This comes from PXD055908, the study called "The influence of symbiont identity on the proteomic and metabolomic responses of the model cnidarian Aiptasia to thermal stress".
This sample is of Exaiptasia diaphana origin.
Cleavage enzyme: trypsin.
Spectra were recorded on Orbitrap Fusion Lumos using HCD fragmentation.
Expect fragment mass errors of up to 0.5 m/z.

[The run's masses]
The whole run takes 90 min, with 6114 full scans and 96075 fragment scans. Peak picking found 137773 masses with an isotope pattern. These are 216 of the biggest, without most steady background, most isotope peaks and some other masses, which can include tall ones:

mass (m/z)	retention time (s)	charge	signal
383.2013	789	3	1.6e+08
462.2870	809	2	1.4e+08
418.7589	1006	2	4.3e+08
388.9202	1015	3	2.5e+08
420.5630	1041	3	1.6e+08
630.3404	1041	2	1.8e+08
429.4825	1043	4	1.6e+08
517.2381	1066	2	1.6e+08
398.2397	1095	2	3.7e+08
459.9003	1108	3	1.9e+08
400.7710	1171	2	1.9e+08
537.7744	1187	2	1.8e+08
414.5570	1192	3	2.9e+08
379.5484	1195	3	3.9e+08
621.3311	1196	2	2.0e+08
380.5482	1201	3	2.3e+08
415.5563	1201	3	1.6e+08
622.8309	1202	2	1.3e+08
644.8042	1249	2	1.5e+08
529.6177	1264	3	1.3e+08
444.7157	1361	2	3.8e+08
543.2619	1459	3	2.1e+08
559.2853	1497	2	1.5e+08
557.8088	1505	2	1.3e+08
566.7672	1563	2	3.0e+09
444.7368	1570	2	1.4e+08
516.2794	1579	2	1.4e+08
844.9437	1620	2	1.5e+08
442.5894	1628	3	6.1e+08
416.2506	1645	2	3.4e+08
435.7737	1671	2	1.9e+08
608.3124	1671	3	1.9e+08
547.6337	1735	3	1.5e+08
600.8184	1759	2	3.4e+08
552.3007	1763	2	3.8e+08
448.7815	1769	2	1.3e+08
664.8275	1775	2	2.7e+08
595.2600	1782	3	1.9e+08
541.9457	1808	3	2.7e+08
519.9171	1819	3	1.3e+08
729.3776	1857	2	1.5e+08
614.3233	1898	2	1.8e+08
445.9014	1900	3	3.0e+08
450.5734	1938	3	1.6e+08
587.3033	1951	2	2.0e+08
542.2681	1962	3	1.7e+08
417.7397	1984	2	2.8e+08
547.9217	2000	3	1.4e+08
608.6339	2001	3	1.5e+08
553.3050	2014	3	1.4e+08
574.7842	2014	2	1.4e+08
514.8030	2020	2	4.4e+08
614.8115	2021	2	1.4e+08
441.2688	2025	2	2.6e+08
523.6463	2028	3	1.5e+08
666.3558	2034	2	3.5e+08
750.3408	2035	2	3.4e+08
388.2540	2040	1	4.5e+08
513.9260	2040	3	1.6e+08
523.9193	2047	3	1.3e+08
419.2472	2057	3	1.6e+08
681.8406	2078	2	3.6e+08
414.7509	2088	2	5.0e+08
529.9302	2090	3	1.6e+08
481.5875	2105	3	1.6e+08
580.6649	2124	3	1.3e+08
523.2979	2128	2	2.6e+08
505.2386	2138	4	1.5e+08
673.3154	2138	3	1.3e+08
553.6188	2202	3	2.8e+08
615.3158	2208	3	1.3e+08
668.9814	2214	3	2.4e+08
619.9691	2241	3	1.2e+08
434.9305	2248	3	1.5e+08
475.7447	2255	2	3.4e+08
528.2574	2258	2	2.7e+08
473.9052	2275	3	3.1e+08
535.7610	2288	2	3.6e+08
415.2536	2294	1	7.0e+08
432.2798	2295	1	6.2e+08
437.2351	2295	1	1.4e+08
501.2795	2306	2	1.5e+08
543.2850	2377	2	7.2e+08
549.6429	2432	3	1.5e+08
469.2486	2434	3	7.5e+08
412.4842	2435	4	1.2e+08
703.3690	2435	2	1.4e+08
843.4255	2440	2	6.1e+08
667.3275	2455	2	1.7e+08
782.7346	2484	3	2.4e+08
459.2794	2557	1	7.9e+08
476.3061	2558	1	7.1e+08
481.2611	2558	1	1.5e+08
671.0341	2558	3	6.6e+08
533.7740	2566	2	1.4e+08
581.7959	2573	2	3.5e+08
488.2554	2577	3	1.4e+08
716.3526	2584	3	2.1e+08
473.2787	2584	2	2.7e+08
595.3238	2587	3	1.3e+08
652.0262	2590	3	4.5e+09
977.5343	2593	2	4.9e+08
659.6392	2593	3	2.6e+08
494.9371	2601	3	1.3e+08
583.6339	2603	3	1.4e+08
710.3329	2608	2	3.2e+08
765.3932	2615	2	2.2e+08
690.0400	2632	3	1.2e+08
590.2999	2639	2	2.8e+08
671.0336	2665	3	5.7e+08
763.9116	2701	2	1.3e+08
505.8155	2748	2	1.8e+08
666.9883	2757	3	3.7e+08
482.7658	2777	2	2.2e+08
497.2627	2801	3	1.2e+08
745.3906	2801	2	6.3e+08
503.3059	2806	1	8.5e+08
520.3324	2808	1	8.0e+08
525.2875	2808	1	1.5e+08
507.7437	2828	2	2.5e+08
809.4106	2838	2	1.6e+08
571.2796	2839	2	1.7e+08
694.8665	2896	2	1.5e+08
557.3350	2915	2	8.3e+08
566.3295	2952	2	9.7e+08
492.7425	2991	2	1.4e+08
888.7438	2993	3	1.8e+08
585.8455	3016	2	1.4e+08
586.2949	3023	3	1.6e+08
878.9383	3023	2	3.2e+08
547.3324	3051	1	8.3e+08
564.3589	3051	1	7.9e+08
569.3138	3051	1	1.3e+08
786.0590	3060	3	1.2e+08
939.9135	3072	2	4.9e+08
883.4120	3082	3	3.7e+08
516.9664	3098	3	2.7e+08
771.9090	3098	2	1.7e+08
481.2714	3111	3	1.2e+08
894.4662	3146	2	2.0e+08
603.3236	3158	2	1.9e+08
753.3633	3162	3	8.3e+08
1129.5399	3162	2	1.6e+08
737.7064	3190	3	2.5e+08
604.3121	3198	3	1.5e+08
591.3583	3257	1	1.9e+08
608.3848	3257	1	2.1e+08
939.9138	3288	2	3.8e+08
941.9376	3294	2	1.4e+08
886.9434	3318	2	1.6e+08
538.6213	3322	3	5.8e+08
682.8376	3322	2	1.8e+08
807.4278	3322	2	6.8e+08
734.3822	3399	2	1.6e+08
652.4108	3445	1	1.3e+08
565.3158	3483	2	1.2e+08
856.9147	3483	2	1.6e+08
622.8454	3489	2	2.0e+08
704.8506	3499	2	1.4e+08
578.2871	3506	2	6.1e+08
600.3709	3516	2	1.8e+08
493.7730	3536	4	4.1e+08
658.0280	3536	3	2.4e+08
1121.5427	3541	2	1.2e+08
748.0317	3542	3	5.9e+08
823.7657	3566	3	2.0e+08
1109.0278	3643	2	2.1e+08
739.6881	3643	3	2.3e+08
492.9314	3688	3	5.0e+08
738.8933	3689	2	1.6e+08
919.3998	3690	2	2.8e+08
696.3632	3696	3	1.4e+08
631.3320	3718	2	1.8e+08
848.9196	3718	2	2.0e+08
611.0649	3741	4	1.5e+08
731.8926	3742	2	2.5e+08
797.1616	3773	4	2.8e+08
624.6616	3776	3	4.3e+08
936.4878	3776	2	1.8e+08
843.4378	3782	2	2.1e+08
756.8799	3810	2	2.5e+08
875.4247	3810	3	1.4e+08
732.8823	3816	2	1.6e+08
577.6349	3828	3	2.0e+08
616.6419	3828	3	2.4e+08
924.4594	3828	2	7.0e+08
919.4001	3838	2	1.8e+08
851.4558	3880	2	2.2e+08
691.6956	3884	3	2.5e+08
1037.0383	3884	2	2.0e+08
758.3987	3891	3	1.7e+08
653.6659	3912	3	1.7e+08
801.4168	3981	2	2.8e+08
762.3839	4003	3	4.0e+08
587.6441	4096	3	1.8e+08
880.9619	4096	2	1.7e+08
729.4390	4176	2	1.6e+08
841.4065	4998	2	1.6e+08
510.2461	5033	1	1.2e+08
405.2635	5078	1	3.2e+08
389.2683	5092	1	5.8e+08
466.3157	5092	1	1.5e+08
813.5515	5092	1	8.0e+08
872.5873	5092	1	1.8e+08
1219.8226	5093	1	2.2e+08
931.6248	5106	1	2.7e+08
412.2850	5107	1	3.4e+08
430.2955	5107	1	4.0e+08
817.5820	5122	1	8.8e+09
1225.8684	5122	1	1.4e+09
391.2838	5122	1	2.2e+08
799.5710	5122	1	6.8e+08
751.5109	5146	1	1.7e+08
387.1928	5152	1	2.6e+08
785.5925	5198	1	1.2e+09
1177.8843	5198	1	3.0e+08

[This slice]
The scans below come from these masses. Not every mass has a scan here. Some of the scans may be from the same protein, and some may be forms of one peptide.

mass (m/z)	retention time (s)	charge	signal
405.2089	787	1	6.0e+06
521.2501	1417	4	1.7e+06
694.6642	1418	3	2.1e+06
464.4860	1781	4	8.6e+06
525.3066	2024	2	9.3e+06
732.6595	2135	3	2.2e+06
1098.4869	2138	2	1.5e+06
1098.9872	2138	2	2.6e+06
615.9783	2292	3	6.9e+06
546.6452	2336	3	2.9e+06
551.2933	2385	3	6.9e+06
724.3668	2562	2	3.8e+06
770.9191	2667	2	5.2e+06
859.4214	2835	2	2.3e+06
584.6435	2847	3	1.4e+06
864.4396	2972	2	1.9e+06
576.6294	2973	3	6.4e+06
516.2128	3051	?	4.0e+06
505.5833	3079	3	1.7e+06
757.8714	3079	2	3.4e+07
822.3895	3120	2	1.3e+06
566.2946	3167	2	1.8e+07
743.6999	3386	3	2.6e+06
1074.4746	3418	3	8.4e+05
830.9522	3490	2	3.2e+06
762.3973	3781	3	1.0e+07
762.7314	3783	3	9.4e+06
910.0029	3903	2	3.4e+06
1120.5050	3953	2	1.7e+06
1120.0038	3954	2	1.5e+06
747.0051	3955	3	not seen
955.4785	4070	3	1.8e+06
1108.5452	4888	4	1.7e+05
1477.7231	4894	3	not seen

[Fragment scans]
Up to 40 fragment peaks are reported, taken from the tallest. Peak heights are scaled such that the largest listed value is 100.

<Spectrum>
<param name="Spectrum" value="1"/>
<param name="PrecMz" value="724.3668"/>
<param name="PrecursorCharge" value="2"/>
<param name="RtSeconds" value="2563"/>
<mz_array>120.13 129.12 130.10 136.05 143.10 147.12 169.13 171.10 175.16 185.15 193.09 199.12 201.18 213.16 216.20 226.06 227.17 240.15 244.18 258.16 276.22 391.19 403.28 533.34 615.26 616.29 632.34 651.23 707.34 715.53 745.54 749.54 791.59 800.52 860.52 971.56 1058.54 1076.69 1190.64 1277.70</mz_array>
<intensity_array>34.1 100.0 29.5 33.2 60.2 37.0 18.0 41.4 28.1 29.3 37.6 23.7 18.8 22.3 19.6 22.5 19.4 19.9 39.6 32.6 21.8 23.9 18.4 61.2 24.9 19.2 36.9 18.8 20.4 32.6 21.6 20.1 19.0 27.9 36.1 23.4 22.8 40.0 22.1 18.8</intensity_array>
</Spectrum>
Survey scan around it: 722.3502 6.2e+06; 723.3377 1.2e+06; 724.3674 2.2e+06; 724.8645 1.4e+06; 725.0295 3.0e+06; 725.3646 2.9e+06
What it could be:
  GLSSDQDLVGSIEK [99%]
Identified fragments: 147.12 is y1, 276.22 is y2, 533.34 is y5, 632.34 is y6, 745.54 is y7, 860.52 is y8, 1190.64 is y11, 1277.70 is y12, 171.10 is b2, 258.16 is b3, 129.12 is y1-H2O, 615.26 is y6-NH3, 971.56 is y9-NH3, 240.15 is b3-H2O, 143.10 is a2, 715.53 is parent-H2O^2

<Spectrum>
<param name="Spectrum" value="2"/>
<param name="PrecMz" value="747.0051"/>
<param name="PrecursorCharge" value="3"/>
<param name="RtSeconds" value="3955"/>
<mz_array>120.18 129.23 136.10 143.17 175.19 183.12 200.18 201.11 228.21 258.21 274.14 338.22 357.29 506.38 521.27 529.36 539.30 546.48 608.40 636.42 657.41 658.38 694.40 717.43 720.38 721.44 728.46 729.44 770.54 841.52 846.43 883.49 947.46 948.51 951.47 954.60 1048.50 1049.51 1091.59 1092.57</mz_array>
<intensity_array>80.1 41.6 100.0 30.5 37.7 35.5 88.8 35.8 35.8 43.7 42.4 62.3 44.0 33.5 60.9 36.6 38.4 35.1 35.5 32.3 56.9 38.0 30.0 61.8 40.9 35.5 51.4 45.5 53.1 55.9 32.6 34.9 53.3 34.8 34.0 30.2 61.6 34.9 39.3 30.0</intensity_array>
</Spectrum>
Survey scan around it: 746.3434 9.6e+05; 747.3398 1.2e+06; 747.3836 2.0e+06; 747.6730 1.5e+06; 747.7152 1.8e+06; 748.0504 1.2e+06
What it could be:
  EPPC[Carbamidomethyl]GLFFGSVTTEYTDYR [90%]
Identified fragments: 175.19 is y1, 338.22 is y2, 717.43 is y5, 846.43 is y6, 947.46 is y7, 1048.50 is y8, 951.47 is b17^2, 120.18 is immonium F, 136.10 is immonium Y, 1049.51 is y8+i

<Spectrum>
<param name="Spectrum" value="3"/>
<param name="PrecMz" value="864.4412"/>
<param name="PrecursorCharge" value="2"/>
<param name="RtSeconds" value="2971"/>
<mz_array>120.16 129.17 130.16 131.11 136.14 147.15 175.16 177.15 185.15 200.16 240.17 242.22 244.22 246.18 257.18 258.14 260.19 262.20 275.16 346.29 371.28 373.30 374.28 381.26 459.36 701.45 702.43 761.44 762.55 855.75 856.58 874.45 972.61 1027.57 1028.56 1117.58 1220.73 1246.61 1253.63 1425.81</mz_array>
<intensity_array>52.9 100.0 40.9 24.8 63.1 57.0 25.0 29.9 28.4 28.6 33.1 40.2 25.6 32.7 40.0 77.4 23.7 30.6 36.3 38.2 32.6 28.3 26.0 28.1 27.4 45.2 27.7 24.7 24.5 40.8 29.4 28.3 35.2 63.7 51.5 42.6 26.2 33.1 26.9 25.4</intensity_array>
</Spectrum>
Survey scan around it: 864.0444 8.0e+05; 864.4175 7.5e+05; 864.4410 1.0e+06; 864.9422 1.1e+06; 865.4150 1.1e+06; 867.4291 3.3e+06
What it could be:
  GFGFVTFRDPETVQK [99%]
Identified fragments: 147.15 is y1, 275.16 is y2, 374.28 is y3, 701.45 is y6, 972.61 is y8, 1220.73 is y10, 262.20 is b3, 1027.57 is b9, 1253.63 is b11, 129.17 is y1-H2O, 257.18 is y2-H2O, 244.22 is b3-H2O, 177.15 is a2, 381.26 is a4, 1425.81 is a13, 855.75 is parent-H2O^2, 120.16 is immonium F, 1028.56 is b9+i

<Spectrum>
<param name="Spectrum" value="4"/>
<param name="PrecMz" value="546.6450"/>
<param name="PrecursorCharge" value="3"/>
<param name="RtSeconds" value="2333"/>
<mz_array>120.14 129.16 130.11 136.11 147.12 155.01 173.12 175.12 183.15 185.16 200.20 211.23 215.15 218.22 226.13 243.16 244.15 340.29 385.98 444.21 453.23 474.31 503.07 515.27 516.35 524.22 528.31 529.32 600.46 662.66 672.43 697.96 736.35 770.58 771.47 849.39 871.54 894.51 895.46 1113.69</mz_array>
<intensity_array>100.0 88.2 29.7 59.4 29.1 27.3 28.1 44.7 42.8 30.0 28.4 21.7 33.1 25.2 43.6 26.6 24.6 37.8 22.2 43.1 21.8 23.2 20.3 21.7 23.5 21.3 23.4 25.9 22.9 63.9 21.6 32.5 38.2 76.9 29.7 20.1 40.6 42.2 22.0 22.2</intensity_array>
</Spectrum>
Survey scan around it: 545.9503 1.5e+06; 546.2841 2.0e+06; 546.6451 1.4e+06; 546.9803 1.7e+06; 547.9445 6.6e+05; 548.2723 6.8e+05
What it could be:
  ATAAPLELTPLEQKR [99%]
Identified fragments: 175.12 is y1, 770.58 is y6, 385.98 is y6^2, 871.54 is y7, 1113.69 is y9, 662.66 is y11^2, 697.96 is y12^2, 173.12 is b2, 155.01 is b2-H2O, 226.13 is b3-H2O, 474.31 is b10-H2O^2, 771.47 is y6+i

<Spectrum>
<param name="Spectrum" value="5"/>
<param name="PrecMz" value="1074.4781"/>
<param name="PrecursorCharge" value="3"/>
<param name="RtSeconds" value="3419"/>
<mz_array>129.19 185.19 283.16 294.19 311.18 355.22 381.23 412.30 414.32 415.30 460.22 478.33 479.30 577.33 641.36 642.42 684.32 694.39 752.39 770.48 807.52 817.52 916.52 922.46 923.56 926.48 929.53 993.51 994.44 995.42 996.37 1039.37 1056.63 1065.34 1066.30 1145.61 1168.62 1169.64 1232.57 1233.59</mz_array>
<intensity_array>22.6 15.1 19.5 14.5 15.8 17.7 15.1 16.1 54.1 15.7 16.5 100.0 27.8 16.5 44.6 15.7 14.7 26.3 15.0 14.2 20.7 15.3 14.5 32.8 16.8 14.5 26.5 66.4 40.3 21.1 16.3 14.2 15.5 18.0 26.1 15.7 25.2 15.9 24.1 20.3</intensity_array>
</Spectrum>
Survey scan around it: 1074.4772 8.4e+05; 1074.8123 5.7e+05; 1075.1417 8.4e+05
What it could be:
  FVM[Oxidation]YHIDAPGQETGAENLSNDFQYPSM[Oxidation]K [90%]
Identified fragments: 294.19 is y2, 381.23 is y3, 478.33 is y4, 641.36 is y5, 916.52 is y7, 1145.61 is y9, 1232.57 is y10, 694.39 is b5, 807.52 is b6, 922.46 is b7, 993.51 is b8, 817.52 is b15^2, 1039.37 is b19^2, 129.19 is y1-H2O, 460.22 is y4-H2O, 752.39 is y6-NH3, 479.30 is y4+i, 642.42 is y5+i, 923.56 is b7+i, 994.44 is b8+i, 1233.59 is y10+i

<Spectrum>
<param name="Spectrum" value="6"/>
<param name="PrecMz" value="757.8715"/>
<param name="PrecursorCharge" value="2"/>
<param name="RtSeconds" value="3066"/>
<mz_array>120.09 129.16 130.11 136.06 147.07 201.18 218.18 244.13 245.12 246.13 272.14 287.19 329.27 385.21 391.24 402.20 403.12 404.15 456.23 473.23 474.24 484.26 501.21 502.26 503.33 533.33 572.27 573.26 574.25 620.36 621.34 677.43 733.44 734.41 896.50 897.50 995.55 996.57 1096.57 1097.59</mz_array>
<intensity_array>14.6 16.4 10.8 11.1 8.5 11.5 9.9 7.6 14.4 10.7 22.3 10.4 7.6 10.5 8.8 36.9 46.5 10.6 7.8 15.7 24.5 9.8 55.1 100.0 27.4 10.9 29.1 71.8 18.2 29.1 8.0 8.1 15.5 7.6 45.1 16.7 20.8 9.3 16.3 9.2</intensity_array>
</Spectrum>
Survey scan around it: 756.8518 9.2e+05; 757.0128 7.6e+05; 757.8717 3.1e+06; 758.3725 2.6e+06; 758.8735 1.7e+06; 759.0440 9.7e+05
What it could be:
  VGDFTVYISGEEAK [99%]
Identified fragments: 147.07 is y1, 218.18 is y2, 533.33 is y5, 620.36 is y6, 733.44 is y7, 896.50 is y8, 995.55 is y9, 1096.57 is y10, 272.14 is b3, 201.18 is y2-NH3, 329.27 is y3-H2O, 502.26 is b5-H2O, 244.13 is a3, 391.24 is a4, 129.16 is a2 or y1-H2O, 120.09 is immonium F, 136.06 is immonium Y, 503.33 is b5-H2O+i, 621.34 is y6+i, 734.41 is y7+i, 897.50 is y8+i, 996.57 is y9+i, 1097.59 is y10+i

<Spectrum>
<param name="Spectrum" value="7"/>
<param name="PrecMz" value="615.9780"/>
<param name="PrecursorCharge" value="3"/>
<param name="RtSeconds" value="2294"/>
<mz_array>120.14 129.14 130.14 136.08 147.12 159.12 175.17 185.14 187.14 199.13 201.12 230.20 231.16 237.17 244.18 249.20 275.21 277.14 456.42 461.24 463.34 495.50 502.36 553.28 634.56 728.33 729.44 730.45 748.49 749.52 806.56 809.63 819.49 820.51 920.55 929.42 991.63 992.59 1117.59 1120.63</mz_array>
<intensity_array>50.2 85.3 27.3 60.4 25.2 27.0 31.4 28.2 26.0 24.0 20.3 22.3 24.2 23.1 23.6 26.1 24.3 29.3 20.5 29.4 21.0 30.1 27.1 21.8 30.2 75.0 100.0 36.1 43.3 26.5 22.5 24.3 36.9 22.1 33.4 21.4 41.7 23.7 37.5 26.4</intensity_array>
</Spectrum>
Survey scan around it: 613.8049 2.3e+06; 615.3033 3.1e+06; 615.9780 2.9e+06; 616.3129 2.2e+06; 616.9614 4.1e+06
What it could be:
  AGTYSVFEATASAESVKK [99%]
Identified fragments: 147.12 is y1, 275.21 is y2, 231.16 is y4^2, 748.49 is y7, 819.49 is y8, 920.55 is y9, 991.63 is y10, 1120.63 is y11, 634.56 is y12^2, 456.42 is y13^3, 129.14 is b2, 230.20 is b3, 461.24 is y4 or y9^2, 120.14 is immonium F, 136.08 is immonium Y, 749.52 is y7+i, 820.51 is y8+i, 992.59 is y10+i

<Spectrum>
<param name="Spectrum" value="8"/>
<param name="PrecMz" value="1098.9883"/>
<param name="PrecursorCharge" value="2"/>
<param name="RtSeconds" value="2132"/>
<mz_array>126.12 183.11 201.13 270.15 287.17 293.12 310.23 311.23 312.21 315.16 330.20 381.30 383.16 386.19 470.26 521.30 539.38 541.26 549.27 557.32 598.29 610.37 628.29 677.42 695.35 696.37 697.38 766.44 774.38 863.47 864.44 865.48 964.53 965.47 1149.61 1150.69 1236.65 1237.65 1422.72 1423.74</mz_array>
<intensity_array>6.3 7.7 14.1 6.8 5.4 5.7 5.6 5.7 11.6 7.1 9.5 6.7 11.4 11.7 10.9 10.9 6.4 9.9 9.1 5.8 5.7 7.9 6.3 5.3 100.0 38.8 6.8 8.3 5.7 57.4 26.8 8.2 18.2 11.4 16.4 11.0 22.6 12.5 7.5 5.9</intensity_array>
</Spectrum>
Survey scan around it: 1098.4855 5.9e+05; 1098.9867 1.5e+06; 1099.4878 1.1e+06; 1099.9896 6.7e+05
What it could be:
  EAEASSAQWSGQTPAPGC[Carbamidomethyl]AYK selected as M+1 [99%]
Identified fragments: 310.23 is y2, 381.30 is y3, 541.26 is y4, 598.29 is y5, 695.35 is y6, 766.44 is y7, 863.47 is y8, 964.53 is y9, 1149.61 is y11, 1236.65 is y12, 1422.72 is y13, 201.13 is b2, 330.20 is b3, 774.38 is b8, 293.12 is y2-NH3, 677.42 is y6-H2O, 183.11 is b2-H2O, 312.21 is b3-H2O, 383.16 is b4-H2O, 470.26 is b5-H2O, 557.32 is b6-H2O, 628.29 is b7-H2O, 696.37 is y6+i, 864.44 is y8+i, 965.47 is y9+i, 1150.69 is y11+i, 1237.65 is y12+i, 1423.74 is y13+i

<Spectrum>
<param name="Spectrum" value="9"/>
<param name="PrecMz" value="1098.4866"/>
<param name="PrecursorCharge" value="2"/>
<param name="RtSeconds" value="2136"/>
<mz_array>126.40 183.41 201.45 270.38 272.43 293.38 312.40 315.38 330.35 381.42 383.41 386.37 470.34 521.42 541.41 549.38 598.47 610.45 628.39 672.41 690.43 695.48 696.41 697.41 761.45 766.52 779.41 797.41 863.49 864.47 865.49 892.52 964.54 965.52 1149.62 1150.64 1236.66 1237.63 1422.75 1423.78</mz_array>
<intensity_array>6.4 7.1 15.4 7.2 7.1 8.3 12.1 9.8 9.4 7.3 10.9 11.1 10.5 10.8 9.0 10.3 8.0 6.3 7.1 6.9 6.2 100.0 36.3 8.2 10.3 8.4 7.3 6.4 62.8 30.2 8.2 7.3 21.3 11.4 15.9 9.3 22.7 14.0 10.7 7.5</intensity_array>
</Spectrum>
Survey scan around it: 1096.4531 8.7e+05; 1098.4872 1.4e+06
What it could be:
  EAEASSAQWSGQTPAPGC[Carbamidomethyl]AYK [99%]
Identified fragments: 381.42 is y3, 541.41 is y4, 598.47 is y5, 695.48 is y6, 766.52 is y7, 863.49 is y8, 964.54 is y9, 1149.62 is y11, 1236.66 is y12, 1422.75 is y13, 330.35 is b3, 383.41 is b4-H2O, 470.34 is b5-H2O, 628.39 is b7-H2O, 696.41 is y6+i, 864.47 is y8+i, 965.52 is y9+i, 1150.64 is y11+i, 1237.63 is y12+i, 1423.78 is y13+i

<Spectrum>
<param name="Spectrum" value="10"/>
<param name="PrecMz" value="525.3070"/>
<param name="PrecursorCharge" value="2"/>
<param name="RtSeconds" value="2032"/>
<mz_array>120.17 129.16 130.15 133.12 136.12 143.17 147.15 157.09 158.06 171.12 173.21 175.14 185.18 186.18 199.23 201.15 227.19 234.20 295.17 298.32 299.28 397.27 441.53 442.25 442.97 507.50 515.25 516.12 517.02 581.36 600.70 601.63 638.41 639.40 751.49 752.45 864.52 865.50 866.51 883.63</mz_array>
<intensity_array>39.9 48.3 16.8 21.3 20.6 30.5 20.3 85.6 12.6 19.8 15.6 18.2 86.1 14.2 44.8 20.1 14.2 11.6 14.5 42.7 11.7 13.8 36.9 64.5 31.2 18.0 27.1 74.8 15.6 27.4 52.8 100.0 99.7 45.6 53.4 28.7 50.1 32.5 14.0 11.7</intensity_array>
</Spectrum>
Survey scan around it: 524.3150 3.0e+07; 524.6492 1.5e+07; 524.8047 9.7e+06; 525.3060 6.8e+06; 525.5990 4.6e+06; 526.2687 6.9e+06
What it could be:
  AILIGPSYSK selected as M+1 [99%]
Identified fragments: 147.15 is y1, 234.20 is y2, 397.27 is y3, 581.36 is y5, 638.41 is y6, 751.49 is y7, 864.52 is y8, 185.18 is b2, 298.32 is b3, 129.16 is y1-H2O, 157.09 is a2, 516.12 is parent-H2O^2, 136.12 is immonium Y, 639.40 is y6+i, 752.45 is y7+i, 865.50 is y8+i

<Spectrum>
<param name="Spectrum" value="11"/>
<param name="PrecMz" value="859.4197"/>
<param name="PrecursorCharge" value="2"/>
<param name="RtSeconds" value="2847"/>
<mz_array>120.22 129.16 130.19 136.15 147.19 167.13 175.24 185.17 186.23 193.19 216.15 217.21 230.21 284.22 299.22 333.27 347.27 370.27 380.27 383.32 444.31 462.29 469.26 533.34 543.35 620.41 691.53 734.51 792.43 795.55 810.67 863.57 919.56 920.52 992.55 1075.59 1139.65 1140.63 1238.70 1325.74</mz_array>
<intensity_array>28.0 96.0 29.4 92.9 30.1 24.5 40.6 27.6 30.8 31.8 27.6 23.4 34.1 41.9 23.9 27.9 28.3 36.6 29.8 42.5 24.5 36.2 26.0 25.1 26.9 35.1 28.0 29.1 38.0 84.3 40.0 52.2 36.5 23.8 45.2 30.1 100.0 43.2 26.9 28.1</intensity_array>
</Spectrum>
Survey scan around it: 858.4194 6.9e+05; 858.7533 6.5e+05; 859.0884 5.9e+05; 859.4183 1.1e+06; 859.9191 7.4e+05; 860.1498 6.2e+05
Against scan 7, the neutral mass is about 128.09 Da lighter. Shared peaks include that scan's b2, b3 and y1. Shifted by that mass: that scan's y7 to 620.41 (y6 here), y8 to 691.53 (y7 here), y9 to 792.43 (y8 here), y10 to 863.57 (y9 here), y11 to 992.55 (y10 here).
What it could be:
  AGTYSVFEATASAESVK [99%]
Identified fragments: 147.19 is y1, 333.27 is y3, 462.29 is y4, 533.34 is y5, 620.41 is y6, 691.53 is y7, 792.43 is y8, 863.57 is y9, 992.55 is y10, 1139.65 is y11, 1238.70 is y12, 1325.74 is y13, 795.55 is y15^2, 129.16 is b2, 230.21 is b3, 444.31 is y4-H2O, 120.22 is immonium F, 136.15 is immonium Y, 1140.63 is y11+i

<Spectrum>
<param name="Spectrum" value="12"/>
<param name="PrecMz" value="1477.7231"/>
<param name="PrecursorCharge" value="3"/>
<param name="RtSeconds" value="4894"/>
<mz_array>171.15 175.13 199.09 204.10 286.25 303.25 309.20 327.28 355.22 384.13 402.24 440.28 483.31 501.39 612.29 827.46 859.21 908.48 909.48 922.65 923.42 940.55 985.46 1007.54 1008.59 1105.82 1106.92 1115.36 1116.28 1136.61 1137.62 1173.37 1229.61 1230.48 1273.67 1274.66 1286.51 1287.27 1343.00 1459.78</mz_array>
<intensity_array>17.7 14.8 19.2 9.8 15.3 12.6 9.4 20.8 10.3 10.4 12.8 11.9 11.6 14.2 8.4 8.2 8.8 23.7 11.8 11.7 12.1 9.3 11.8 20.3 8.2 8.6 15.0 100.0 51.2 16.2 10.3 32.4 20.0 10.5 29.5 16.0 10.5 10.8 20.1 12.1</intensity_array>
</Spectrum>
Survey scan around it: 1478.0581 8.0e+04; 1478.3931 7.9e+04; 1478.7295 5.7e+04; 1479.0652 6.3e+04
What it could be:
  VVSSQPTQLTAEEDYVLNLDPTSVQAWSVHEVC[Carbamidomethyl]QNFLAR [90%]
Identified fragments: 175.13 is y1, 908.48 is y7, 1007.54 is y8, 1136.61 is y9, 1273.67 is y10, 1459.78 is y12, 859.21 is y14^2, 1115.36 is y19^2, 1286.51 is y22^2, 1343.00 is y23^2, 199.09 is b2, 286.25 is b3, 501.39 is b5, 827.46 is b8, 940.55 is b9, 355.22 is b4-H2O, 483.31 is b5-H2O, 171.15 is a2, 909.48 is y7+i, 1008.59 is y8+i, 1137.62 is y9+i, 1274.66 is y10+i

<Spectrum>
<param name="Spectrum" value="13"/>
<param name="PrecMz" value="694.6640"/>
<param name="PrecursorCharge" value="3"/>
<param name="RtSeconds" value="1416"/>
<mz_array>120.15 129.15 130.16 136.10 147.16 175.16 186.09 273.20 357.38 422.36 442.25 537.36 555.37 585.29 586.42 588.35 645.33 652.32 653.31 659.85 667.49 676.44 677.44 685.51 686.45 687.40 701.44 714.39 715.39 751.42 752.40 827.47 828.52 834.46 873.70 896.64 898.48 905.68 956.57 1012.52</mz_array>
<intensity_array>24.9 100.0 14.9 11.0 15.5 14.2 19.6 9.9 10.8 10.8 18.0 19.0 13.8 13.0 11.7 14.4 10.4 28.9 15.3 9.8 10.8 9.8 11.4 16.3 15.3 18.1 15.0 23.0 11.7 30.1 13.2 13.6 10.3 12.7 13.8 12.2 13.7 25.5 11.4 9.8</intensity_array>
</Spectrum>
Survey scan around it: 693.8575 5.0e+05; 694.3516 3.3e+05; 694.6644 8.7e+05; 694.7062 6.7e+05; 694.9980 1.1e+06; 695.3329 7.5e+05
What it could be:
  SGKPSQELENNFVDDM[Oxidation]KK [99%]
Identified fragments: 147.16 is y1, 422.36 is y3, 537.36 is y4, 652.32 is y5, 751.42 is y6, 898.48 is y7, 1012.52 is y8, 905.68 is y15^2, 273.20 is b3, 585.29 is b6, 714.39 is b7, 827.47 is b8, 956.57 is b9, 129.15 is y1-H2O, 896.64 is y15-H2O^2, 120.15 is immonium F, 653.31 is y5+i, 715.39 is b7+i, 752.40 is y6+i

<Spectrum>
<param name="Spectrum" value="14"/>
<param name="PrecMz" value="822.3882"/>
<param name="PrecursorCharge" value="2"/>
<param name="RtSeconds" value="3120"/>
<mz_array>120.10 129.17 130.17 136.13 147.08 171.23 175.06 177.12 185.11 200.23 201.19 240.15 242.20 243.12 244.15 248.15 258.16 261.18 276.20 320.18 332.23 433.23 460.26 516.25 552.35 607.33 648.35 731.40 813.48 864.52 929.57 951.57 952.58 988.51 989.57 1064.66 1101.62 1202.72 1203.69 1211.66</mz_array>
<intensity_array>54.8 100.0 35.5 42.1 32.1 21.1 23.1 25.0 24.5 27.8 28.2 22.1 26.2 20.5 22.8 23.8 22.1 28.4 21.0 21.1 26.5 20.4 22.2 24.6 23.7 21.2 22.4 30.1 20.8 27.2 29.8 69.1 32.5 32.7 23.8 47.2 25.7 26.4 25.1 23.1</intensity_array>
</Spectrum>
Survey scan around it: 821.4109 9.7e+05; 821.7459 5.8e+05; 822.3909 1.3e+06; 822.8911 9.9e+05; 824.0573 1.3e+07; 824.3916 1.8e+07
What it could be:
  IGM[Oxidation]DFLSEQFQANK [99%]
Identified fragments: 147.08 is y1, 261.18 is y2, 332.23 is y3, 460.26 is y4, 607.33 is y5, 864.52 is y7, 951.57 is y8, 1064.66 is y9, 1211.66 is y10, 171.23 is b2, 433.23 is b4, 129.17 is y1-H2O, 244.15 is y2-NH3, 552.35 is a5, 813.48 is parent-H2O^2, 120.10 is immonium F, 952.58 is y8+i

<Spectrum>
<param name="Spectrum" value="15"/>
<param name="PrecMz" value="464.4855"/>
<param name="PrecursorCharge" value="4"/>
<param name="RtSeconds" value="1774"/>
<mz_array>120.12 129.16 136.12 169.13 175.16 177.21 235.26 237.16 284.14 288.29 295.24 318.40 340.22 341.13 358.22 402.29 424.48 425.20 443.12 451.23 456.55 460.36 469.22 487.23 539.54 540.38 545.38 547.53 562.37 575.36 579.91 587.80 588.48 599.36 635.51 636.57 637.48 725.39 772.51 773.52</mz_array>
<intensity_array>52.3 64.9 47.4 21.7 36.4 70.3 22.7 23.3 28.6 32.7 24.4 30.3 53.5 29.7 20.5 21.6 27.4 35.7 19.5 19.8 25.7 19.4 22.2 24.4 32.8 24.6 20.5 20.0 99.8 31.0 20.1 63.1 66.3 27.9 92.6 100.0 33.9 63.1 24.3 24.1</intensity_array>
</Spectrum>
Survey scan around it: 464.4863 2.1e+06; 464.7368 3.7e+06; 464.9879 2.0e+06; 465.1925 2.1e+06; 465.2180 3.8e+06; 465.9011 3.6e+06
What it could be:
  EGDGQPPPSAFHPHILR [99%]
Identified fragments: 175.16 is y1, 288.29 is y2, 635.51 is y5, 318.40 is y5^2, 772.51 is y6, 539.54 is y9^2, 587.80 is y10^2, 636.57 is y11^2, 487.23 is b5, 169.13 is b2-H2O, 284.14 is b3-H2O, 424.48 is b9-H2O^2, 120.12 is immonium F

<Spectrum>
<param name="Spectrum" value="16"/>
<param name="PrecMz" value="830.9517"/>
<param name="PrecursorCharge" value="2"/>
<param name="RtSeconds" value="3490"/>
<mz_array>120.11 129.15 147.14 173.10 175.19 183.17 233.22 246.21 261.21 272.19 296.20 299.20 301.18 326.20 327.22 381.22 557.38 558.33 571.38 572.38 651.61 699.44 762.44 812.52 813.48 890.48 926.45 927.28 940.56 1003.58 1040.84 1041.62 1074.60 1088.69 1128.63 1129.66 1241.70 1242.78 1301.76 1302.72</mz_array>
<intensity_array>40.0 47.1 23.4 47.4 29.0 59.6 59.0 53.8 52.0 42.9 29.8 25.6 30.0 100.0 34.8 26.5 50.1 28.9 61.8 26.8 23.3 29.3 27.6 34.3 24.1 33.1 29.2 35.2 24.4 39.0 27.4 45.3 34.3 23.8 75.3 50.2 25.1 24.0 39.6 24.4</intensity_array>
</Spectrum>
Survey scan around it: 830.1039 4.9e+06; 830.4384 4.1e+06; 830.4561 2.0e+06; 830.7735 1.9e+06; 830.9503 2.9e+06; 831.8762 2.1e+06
What it could be:
  IFVGGLALQTDNDGLK [90%]
  TAVFLSTQLQPLDAR selected as M+1 [5%]
Identified fragments for the leading candidate: 147.14 is y1, 762.44 is y7, 890.48 is y8, 1003.58 is y9, 1074.60 is y10, 1301.76 is y13, 651.61 is y13^2, 261.21 is b2, 129.15 is y1-H2O, 299.20 is y3-H2O, 233.22 is a2, 120.11 is immonium F, 1302.72 is y13+i

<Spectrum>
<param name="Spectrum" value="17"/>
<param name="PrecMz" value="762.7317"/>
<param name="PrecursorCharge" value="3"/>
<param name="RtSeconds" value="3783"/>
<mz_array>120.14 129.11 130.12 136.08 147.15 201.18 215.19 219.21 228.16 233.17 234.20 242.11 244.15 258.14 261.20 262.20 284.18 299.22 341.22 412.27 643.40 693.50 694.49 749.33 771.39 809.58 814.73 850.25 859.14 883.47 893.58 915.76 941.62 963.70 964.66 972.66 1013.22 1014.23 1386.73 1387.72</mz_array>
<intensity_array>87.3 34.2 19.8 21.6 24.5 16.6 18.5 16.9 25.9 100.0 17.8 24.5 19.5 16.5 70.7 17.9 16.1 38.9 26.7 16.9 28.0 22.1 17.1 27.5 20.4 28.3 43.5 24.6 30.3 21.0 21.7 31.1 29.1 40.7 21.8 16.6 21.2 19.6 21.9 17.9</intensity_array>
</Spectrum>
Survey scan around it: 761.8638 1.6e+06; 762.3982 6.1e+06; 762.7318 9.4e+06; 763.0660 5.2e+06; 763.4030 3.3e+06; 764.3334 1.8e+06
What it could be:
  IFVGGLALQTDNDGLKGYFEK selected as M+1 [90%]
Identified fragments: 147.15 is y1, 643.40 is y5, 771.39 is y6, 941.62 is y8, 1386.73 is y12, 814.73 is y14^2, 850.25 is y15^2, 963.70 is y18^2, 1013.22 is y19^2, 261.20 is b2, 129.11 is y1-H2O, 244.15 is b2-NH3, 233.17 is a2, 120.14 is immonium F, 136.08 is immonium Y, 1387.72 is y12+i

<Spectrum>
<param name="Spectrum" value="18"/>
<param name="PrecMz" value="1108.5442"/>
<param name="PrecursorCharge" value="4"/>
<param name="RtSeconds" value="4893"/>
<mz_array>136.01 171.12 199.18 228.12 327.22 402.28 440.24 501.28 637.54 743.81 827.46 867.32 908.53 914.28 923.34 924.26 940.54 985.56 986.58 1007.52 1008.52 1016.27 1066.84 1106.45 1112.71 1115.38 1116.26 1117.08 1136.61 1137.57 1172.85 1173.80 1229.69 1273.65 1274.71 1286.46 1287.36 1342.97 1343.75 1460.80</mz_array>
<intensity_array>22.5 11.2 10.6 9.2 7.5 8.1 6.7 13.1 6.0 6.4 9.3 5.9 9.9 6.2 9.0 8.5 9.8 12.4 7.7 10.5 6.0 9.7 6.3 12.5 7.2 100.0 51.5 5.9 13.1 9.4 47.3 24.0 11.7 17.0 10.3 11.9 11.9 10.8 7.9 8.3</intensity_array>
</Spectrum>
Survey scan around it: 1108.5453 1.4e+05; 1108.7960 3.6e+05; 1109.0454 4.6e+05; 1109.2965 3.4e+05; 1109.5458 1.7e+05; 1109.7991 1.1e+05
Same neutral mass as scan 12, in a different charge state and at about the same time. Shared peaks include scan 12's b9, y7, y8, y9, y10, y19^2, y22^2 and y23^2.
What it could be:
  VVSSQPTQLTAEEDYVLNLDPTSVQAWSVHEVC[Carbamidomethyl]QNFLAR [90%]
Identified fragments: 908.53 is y7, 1007.52 is y8, 1136.61 is y9, 1273.65 is y10, 637.54 is y10^2, 1016.27 is y17^2, 1066.84 is y18^2, 1115.38 is y19^2, 1172.85 is y20^2, 1286.46 is y22^2, 1342.97 is y23^2, 199.18 is b2, 501.28 is b5, 827.46 is b8, 940.54 is b9, 1112.71 is b11, 228.12 is y2-H2O, 171.12 is a2, 136.01 is immonium Y, 1008.52 is y8+i, 1137.57 is y9+i, 1274.71 is y10+i

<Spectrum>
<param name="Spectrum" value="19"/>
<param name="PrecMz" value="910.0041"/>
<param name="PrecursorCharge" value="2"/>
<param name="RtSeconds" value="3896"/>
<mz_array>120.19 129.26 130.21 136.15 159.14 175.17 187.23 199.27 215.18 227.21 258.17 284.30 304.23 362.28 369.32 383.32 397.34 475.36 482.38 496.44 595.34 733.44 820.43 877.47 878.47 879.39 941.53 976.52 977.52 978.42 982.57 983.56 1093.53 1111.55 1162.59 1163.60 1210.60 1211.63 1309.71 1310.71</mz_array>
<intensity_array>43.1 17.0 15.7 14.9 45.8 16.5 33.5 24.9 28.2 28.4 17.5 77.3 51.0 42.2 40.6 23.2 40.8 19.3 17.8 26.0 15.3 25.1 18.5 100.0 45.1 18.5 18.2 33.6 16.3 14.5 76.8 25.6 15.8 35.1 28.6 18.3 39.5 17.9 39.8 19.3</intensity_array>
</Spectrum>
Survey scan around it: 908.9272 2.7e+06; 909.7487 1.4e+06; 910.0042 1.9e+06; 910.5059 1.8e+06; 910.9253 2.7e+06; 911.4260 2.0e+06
What it could be:
  ILGLIVVEPC[Carbamidomethyl]TATASFK [90%]
Identified fragments: 982.57 is y9, 1111.55 is y10, 1210.60 is y11, 1309.71 is y12, 227.21 is b2, 284.30 is b3, 397.34 is b4, 1093.53 is y10-H2O, 199.27 is a2, 369.32 is a4, 482.38 is a5, 120.19 is immonium F, 983.56 is y9+i, 1211.63 is y11+i, 1310.71 is y12+i

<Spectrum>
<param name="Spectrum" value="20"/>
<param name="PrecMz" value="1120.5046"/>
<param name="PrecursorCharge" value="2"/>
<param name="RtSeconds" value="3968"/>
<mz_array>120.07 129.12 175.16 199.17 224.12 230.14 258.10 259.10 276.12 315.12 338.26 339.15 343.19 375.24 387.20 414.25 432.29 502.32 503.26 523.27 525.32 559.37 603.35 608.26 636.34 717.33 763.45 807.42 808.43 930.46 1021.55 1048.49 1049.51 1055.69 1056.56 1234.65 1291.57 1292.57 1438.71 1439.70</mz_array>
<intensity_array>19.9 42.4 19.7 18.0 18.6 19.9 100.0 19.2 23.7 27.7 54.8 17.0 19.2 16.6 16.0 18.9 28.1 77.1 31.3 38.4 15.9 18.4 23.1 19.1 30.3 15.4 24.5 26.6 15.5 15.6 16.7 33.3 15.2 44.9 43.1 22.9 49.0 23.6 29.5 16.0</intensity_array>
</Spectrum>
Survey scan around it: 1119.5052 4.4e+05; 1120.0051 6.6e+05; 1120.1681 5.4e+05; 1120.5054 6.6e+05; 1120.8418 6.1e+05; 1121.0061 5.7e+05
What it could be:
  EPPC[Carbamidomethyl]GLFFGSVTTEYTDYR selected as M+1 [99%]
Identified fragments: 175.16 is y1, 338.26 is y2, 717.33 is y5, 1048.49 is y8, 1234.65 is y10, 1291.57 is y11, 1438.71 is y12, 1055.69 is y18^2, 523.27 is b5-H2O, 636.34 is b6-H2O, 199.17 is a2, 930.46 is b8-H2O or y7-NH3, 120.07 is immonium F, 1049.51 is y8+i, 1439.70 is y12+i

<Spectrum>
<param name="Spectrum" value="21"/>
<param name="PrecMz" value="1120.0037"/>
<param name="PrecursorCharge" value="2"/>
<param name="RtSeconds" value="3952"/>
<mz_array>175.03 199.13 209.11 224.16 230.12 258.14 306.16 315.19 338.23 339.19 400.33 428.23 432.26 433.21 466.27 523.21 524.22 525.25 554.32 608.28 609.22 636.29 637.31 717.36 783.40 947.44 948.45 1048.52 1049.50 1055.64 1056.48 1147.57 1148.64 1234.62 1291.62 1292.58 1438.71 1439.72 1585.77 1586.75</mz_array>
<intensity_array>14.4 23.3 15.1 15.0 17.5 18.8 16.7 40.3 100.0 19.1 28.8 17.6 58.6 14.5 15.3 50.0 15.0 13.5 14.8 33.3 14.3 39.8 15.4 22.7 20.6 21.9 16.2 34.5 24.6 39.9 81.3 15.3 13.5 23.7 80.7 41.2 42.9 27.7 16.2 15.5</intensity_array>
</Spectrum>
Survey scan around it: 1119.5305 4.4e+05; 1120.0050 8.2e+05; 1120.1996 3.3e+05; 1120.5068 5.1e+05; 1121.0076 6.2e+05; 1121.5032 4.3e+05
The same neutral mass as scan 2, in a different charge state and at about the same time. Shared peaks include scan 2's y1, y2, y5, y7 and y8.
What it could be:
  EPPC[Carbamidomethyl]GLFFGSVTTEYTDYR [99%]
Identified fragments: 175.03 is y1, 338.23 is y2, 554.32 is y4, 717.36 is y5, 947.44 is y7, 1048.52 is y8, 1147.57 is y9, 1234.62 is y10, 1291.62 is y11, 1438.71 is y12, 1585.77 is y13, 1055.64 is y18^2, 948.45 is b8, 209.11 is b2-H2O, 306.16 is b3-H2O, 466.27 is b4-H2O, 523.21 is b5-H2O, 636.29 is b6-H2O, 783.40 is b7-H2O, 199.13 is a2, 524.22 is b5-H2O+i, 637.31 is b6-H2O+i, 1049.50 is y8+i, 1148.64 is y9+i, 1439.72 is y12+i, 1586.75 is y13+i

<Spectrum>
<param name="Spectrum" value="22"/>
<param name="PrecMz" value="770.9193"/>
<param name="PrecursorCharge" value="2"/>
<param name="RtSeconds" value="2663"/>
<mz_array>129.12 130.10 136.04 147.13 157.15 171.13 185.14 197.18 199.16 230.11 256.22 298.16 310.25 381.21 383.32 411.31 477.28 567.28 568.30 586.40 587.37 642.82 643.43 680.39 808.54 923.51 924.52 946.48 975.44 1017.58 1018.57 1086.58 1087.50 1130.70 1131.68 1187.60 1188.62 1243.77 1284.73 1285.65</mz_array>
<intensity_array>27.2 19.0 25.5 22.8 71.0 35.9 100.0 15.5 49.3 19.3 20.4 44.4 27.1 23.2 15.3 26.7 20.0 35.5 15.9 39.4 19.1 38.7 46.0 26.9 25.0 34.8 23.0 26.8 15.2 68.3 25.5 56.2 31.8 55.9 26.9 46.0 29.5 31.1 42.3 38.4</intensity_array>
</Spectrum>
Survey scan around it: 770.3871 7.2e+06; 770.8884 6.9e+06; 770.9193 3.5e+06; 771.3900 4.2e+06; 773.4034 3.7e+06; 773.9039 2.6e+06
What it could be:
  TPVIIASNNLDEVR [90%]
Identified fragments: 946.48 is y8, 1017.58 is y9, 1130.70 is y10, 1243.77 is y11, 199.16 is b2, 298.16 is b3, 411.31 is b4, 157.15 is y1-H2O, 256.22 is y2-H2O, 171.13 is a2, 383.32 is a4, 1018.57 is y9+i, 1131.68 is y10+i

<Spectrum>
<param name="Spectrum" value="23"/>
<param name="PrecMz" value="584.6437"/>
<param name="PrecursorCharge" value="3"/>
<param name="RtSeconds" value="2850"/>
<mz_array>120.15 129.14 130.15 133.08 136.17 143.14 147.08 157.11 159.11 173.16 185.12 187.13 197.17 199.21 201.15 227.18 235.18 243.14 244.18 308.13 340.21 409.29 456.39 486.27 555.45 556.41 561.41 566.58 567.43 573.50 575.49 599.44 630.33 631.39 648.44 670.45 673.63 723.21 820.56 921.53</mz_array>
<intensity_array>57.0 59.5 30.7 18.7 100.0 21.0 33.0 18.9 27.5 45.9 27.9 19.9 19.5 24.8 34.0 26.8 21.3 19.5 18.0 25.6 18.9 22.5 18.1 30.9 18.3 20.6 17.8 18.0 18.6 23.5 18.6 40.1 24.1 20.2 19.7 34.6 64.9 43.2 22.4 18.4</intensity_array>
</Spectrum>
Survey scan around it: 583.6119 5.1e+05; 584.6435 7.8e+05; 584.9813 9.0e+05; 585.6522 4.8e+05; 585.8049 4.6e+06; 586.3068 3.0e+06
What it could be:
  IIPYQVPYFM[Oxidation]SHIK [75%]
Identified fragments: 147.08 is y1, 227.18 is b2, 561.41 is b9^2, 129.14 is y1-H2O, 199.21 is a2 or y3^2, 243.14 is y2-NH3 or y4^2, 120.15 is immonium F, 136.17 is immonium Y

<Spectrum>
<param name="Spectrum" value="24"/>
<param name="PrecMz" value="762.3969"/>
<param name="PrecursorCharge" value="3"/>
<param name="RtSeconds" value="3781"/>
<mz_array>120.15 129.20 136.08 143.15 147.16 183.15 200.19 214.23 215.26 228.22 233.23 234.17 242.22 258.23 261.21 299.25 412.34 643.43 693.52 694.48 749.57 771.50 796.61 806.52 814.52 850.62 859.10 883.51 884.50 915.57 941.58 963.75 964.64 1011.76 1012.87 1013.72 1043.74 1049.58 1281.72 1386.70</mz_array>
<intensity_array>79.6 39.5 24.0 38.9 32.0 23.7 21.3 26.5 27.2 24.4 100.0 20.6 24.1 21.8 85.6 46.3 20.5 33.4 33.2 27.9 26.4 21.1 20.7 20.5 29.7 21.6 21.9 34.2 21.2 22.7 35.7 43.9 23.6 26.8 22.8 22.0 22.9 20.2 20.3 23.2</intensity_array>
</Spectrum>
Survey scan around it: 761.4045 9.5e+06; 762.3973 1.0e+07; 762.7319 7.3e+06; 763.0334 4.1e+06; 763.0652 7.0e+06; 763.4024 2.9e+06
Against scan 16, this peptide measures about 624.28 Da heavier. Recurring here: scan 16's b2 and y1. Shifted by that mass, divided by the ion's charge: that scan's y7 to 1386.70 (y12 here), y13^2 to 963.75 (y18^2 here).
What it could be:
  IFVGGLALQTDNDGLKGYFEK [99%]
Identified fragments: 147.16 is y1, 884.50 is y7, 941.58 is y8, 1386.70 is y12, 814.52 is y14^2, 963.75 is y18^2, 261.21 is b2, 850.62 is b17^2, 129.20 is y1-H2O, 258.23 is y2-H2O, 233.23 is a2, 643.43 is y5 or y11^2, 771.50 is b8 or y6, 120.15 is immonium F, 136.08 is immonium Y

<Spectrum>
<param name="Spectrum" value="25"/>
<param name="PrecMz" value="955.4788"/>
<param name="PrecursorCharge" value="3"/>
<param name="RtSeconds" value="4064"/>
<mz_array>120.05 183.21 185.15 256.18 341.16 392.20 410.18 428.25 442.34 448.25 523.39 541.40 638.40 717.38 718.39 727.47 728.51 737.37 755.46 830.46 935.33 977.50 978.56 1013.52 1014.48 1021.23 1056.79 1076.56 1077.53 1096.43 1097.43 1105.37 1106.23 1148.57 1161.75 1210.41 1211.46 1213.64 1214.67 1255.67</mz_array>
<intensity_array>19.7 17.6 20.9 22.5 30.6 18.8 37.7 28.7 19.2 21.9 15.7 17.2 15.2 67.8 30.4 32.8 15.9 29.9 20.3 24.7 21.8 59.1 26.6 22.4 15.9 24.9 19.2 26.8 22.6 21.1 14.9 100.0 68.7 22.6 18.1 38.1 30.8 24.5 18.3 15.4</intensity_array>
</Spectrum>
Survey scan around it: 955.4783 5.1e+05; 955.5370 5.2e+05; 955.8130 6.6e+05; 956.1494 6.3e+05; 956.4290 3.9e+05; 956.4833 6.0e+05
What it could be:
  EGGTTPLPAGDTVVDIQHVFLPGDC[Carbamidomethyl]LR [99%]
Identified fragments: 448.25 is y3, 717.38 is y6, 830.46 is y7, 977.50 is y8, 1076.56 is y9, 1213.64 is y10, 1021.23 is y18^2, 1056.79 is y19^2, 1105.37 is y20^2, 737.37 is y20^3, 1161.75 is y21^2, 1210.41 is y22^2, 428.25 is b5-H2O, 638.40 is b7-H2O, 120.05 is immonium F, 718.39 is y6+i, 978.56 is y8+i, 1077.53 is y9+i, 1214.67 is y10+i

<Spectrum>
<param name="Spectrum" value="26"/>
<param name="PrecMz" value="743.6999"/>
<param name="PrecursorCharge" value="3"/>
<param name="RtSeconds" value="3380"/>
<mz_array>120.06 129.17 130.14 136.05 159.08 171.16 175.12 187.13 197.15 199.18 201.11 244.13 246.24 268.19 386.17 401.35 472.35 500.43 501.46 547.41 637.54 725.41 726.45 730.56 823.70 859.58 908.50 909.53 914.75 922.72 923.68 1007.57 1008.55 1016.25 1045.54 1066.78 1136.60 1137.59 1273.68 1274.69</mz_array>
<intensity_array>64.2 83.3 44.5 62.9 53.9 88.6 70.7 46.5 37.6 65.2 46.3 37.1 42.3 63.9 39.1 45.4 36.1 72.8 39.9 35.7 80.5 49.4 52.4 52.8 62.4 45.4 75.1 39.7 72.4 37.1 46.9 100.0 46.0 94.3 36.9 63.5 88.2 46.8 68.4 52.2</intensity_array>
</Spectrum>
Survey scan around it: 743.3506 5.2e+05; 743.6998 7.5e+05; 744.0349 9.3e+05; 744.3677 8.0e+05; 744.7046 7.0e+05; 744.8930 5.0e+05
Against scan 12, the neutral mass is about 2202.07 Da lighter. Shared peaks include that scan's y1, y7, y8, y9 and y10.
What it could be:
  PTSVQAWSVHEVC[Carbamidomethyl]QNFLAR [99%]
Identified fragments: 175.12 is y1, 246.24 is y2, 908.50 is y7, 1007.57 is y8, 1136.60 is y9, 1273.68 is y10, 637.54 is y10^2, 730.56 is y12^2, 823.70 is y13^2, 1016.25 is y17^2, 1066.78 is y18^2, 199.18 is b2, 547.41 is b10^2, 268.19 is b3-H2O, 171.16 is a2, 120.06 is immonium F, 159.08 is immonium W, 909.53 is y7+i, 1008.55 is y8+i, 1137.59 is y9+i, 1274.69 is y10+i

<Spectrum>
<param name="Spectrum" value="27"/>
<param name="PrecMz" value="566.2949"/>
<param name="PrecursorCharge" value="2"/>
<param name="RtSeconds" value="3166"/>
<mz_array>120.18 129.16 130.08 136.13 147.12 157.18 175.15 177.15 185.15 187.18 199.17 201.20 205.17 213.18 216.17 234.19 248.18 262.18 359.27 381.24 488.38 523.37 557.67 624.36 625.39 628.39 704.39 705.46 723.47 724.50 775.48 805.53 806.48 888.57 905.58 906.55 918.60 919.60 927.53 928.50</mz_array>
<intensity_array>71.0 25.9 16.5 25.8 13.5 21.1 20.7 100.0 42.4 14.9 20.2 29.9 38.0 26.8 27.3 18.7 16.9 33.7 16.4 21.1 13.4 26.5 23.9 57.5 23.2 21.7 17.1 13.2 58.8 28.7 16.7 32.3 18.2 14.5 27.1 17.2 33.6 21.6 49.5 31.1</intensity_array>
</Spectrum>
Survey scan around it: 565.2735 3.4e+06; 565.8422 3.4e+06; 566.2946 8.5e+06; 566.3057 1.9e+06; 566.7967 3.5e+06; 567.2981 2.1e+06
What it could be:
  GFGFVTFQTK [99%]
Identified fragments: 147.12 is y1, 248.18 is y2, 523.37 is y4, 624.36 is y5, 723.47 is y6, 927.53 is y8, 205.17 is b2, 262.18 is b3, 129.16 is y1-H2O, 359.27 is y3-NH3, 187.18 is b2-H2O, 177.15 is a2, 234.19 is a3, 381.24 is a4, 557.67 is parent-H2O^2, 120.18 is immonium F, 625.39 is y5+i, 724.50 is y6+i, 928.50 is y8+i

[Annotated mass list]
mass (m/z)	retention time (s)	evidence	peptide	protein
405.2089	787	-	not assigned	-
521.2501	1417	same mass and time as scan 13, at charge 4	SGKPSQELENNFVDDM[Oxidation]KK	N-myc downstream regulated (A0A913X1D2)
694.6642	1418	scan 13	SGKPSQELENNFVDDM[Oxidation]KK	N-myc downstream regulated (A0A913X1D2)
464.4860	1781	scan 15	EGDGQPPPSAFHPHILR	Uncharacterized protein (A0A913Y8F6)
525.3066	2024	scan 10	AILIGPSYSK selected as M+1	Peptidase C14 caspase domain-containing protein (A0A913XZ59)
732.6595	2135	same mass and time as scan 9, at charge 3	EAEASSAQWSGQTPAPGC[Carbamidomethyl]AYK	Uncharacterized protein (A0A913Y8F6)
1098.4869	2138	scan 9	EAEASSAQWSGQTPAPGC[Carbamidomethyl]AYK	Uncharacterized protein (A0A913Y8F6)
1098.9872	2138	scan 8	EAEASSAQWSGQTPAPGC[Carbamidomethyl]AYK selected as M+1	Uncharacterized protein (A0A913Y8F6)
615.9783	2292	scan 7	AGTYSVFEATASAESVKK	Peptidase C14 caspase domain-containing protein (A0A913XZ59)
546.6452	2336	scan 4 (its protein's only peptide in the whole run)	ATAAPLELTPLEQKR	glutaryl-CoA dehydrogenase (ETF) (A0A913WY04) (rests on one peptide)
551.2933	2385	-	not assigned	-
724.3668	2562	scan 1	GLSSDQDLVGSIEK	Peptidase C14 caspase domain-containing protein (A0A913XZ59)
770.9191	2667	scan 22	TPVIIASNNLDEVR	Uncharacterized protein (A0A913YQY9)
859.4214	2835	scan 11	AGTYSVFEATASAESVK	Peptidase C14 caspase domain-containing protein (A0A913XZ59)
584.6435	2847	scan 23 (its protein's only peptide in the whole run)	IIPYQVPYFM[Oxidation]SHIK (uncertain)	Metalloendopeptidase (A0A913WX61), if the peptide is right (rests on one peptide)
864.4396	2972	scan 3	GFGFVTFRDPETVQK	RRM domain-containing protein (A0A913YGR6)
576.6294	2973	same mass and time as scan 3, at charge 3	GFGFVTFRDPETVQK	RRM domain-containing protein (A0A913YGR6)
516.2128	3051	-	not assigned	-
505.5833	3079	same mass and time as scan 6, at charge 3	VGDFTVYISGEEAK	N-myc downstream regulated (A0A913X1D2)
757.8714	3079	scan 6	VGDFTVYISGEEAK	N-myc downstream regulated (A0A913X1D2)
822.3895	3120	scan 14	IGM[Oxidation]DFLSEQFQANK	Uncharacterized protein (A0A913Y8F6)
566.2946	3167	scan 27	GFGFVTFQTK	RRM domain-containing protein (A0A913YGR6)
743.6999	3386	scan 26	PTSVQAWSVHEVC[Carbamidomethyl]QNFLAR	Uncharacterized protein (A0A913Y8F6)
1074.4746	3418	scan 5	FVM[Oxidation]YHIDAPGQETGAENLSNDFQYPSM[Oxidation]K	N-myc downstream regulated (A0A913X1D2)
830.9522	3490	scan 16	IFVGGLALQTDNDGLK	RRM domain-containing protein (A0A913YGR6)
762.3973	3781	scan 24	IFVGGLALQTDNDGLKGYFEK	RRM domain-containing protein (A0A913YGR6)
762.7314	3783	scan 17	IFVGGLALQTDNDGLKGYFEK selected as M+1	RRM domain-containing protein (A0A913YGR6)
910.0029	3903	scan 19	ILGLIVVEPC[Carbamidomethyl]TATASFK	N-myc downstream regulated (A0A913X1D2)
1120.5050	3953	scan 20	EPPC[Carbamidomethyl]GLFFGSVTTEYTDYR selected as M+1	Uncharacterized protein (A0A913Y8F6)
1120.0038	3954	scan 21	EPPC[Carbamidomethyl]GLFFGSVTTEYTDYR	Uncharacterized protein (A0A913Y8F6)
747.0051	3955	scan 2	EPPC[Carbamidomethyl]GLFFGSVTTEYTDYR	Uncharacterized protein (A0A913Y8F6)
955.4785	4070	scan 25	EGGTTPLPAGDTVVDIQHVFLPGDC[Carbamidomethyl]LR	Peptidase C14 caspase domain-containing protein (A0A913XZ59)
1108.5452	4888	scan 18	VVSSQPTQLTAEEDYVLNLDPTSVQAWSVHEVC[Carbamidomethyl]QNFLAR	Uncharacterized protein (A0A913Y8F6)
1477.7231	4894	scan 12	VVSSQPTQLTAEEDYVLNLDPTSVQAWSVHEVC[Carbamidomethyl]QNFLAR	Uncharacterized protein (A0A913Y8F6)

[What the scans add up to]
- Scans 1, 7, 10, 11 and 25: 5 peptides of Peptidase C14 caspase domain-containing protein (A0A913XZ59). These scans cover residues 8-17, 311-328, 582-608 and 659-672 of its 702 residues.
- Scans 2, 8, 9, 12, 14, 15, 18, 20, 21 and 26: 6 peptides of Uncharacterized protein (A0A913Y8F6). These scans cover residues 23-75, 137-157, 190-208 and 245-261 of its 284 residues.
- Scans 3, 16, 17, 24 and 27: 4 peptides of RRM domain-containing protein (A0A913YGR6). These scans cover residues 16-36, 56-70 and 152-161 of its 440 residues.
- Scans 5, 6, 13 and 19: 4 peptides of N-myc downstream regulated (A0A913X1D2). These scans cover residues 14-27, 70-97, 140-156 and 190-207 of its 334 residues.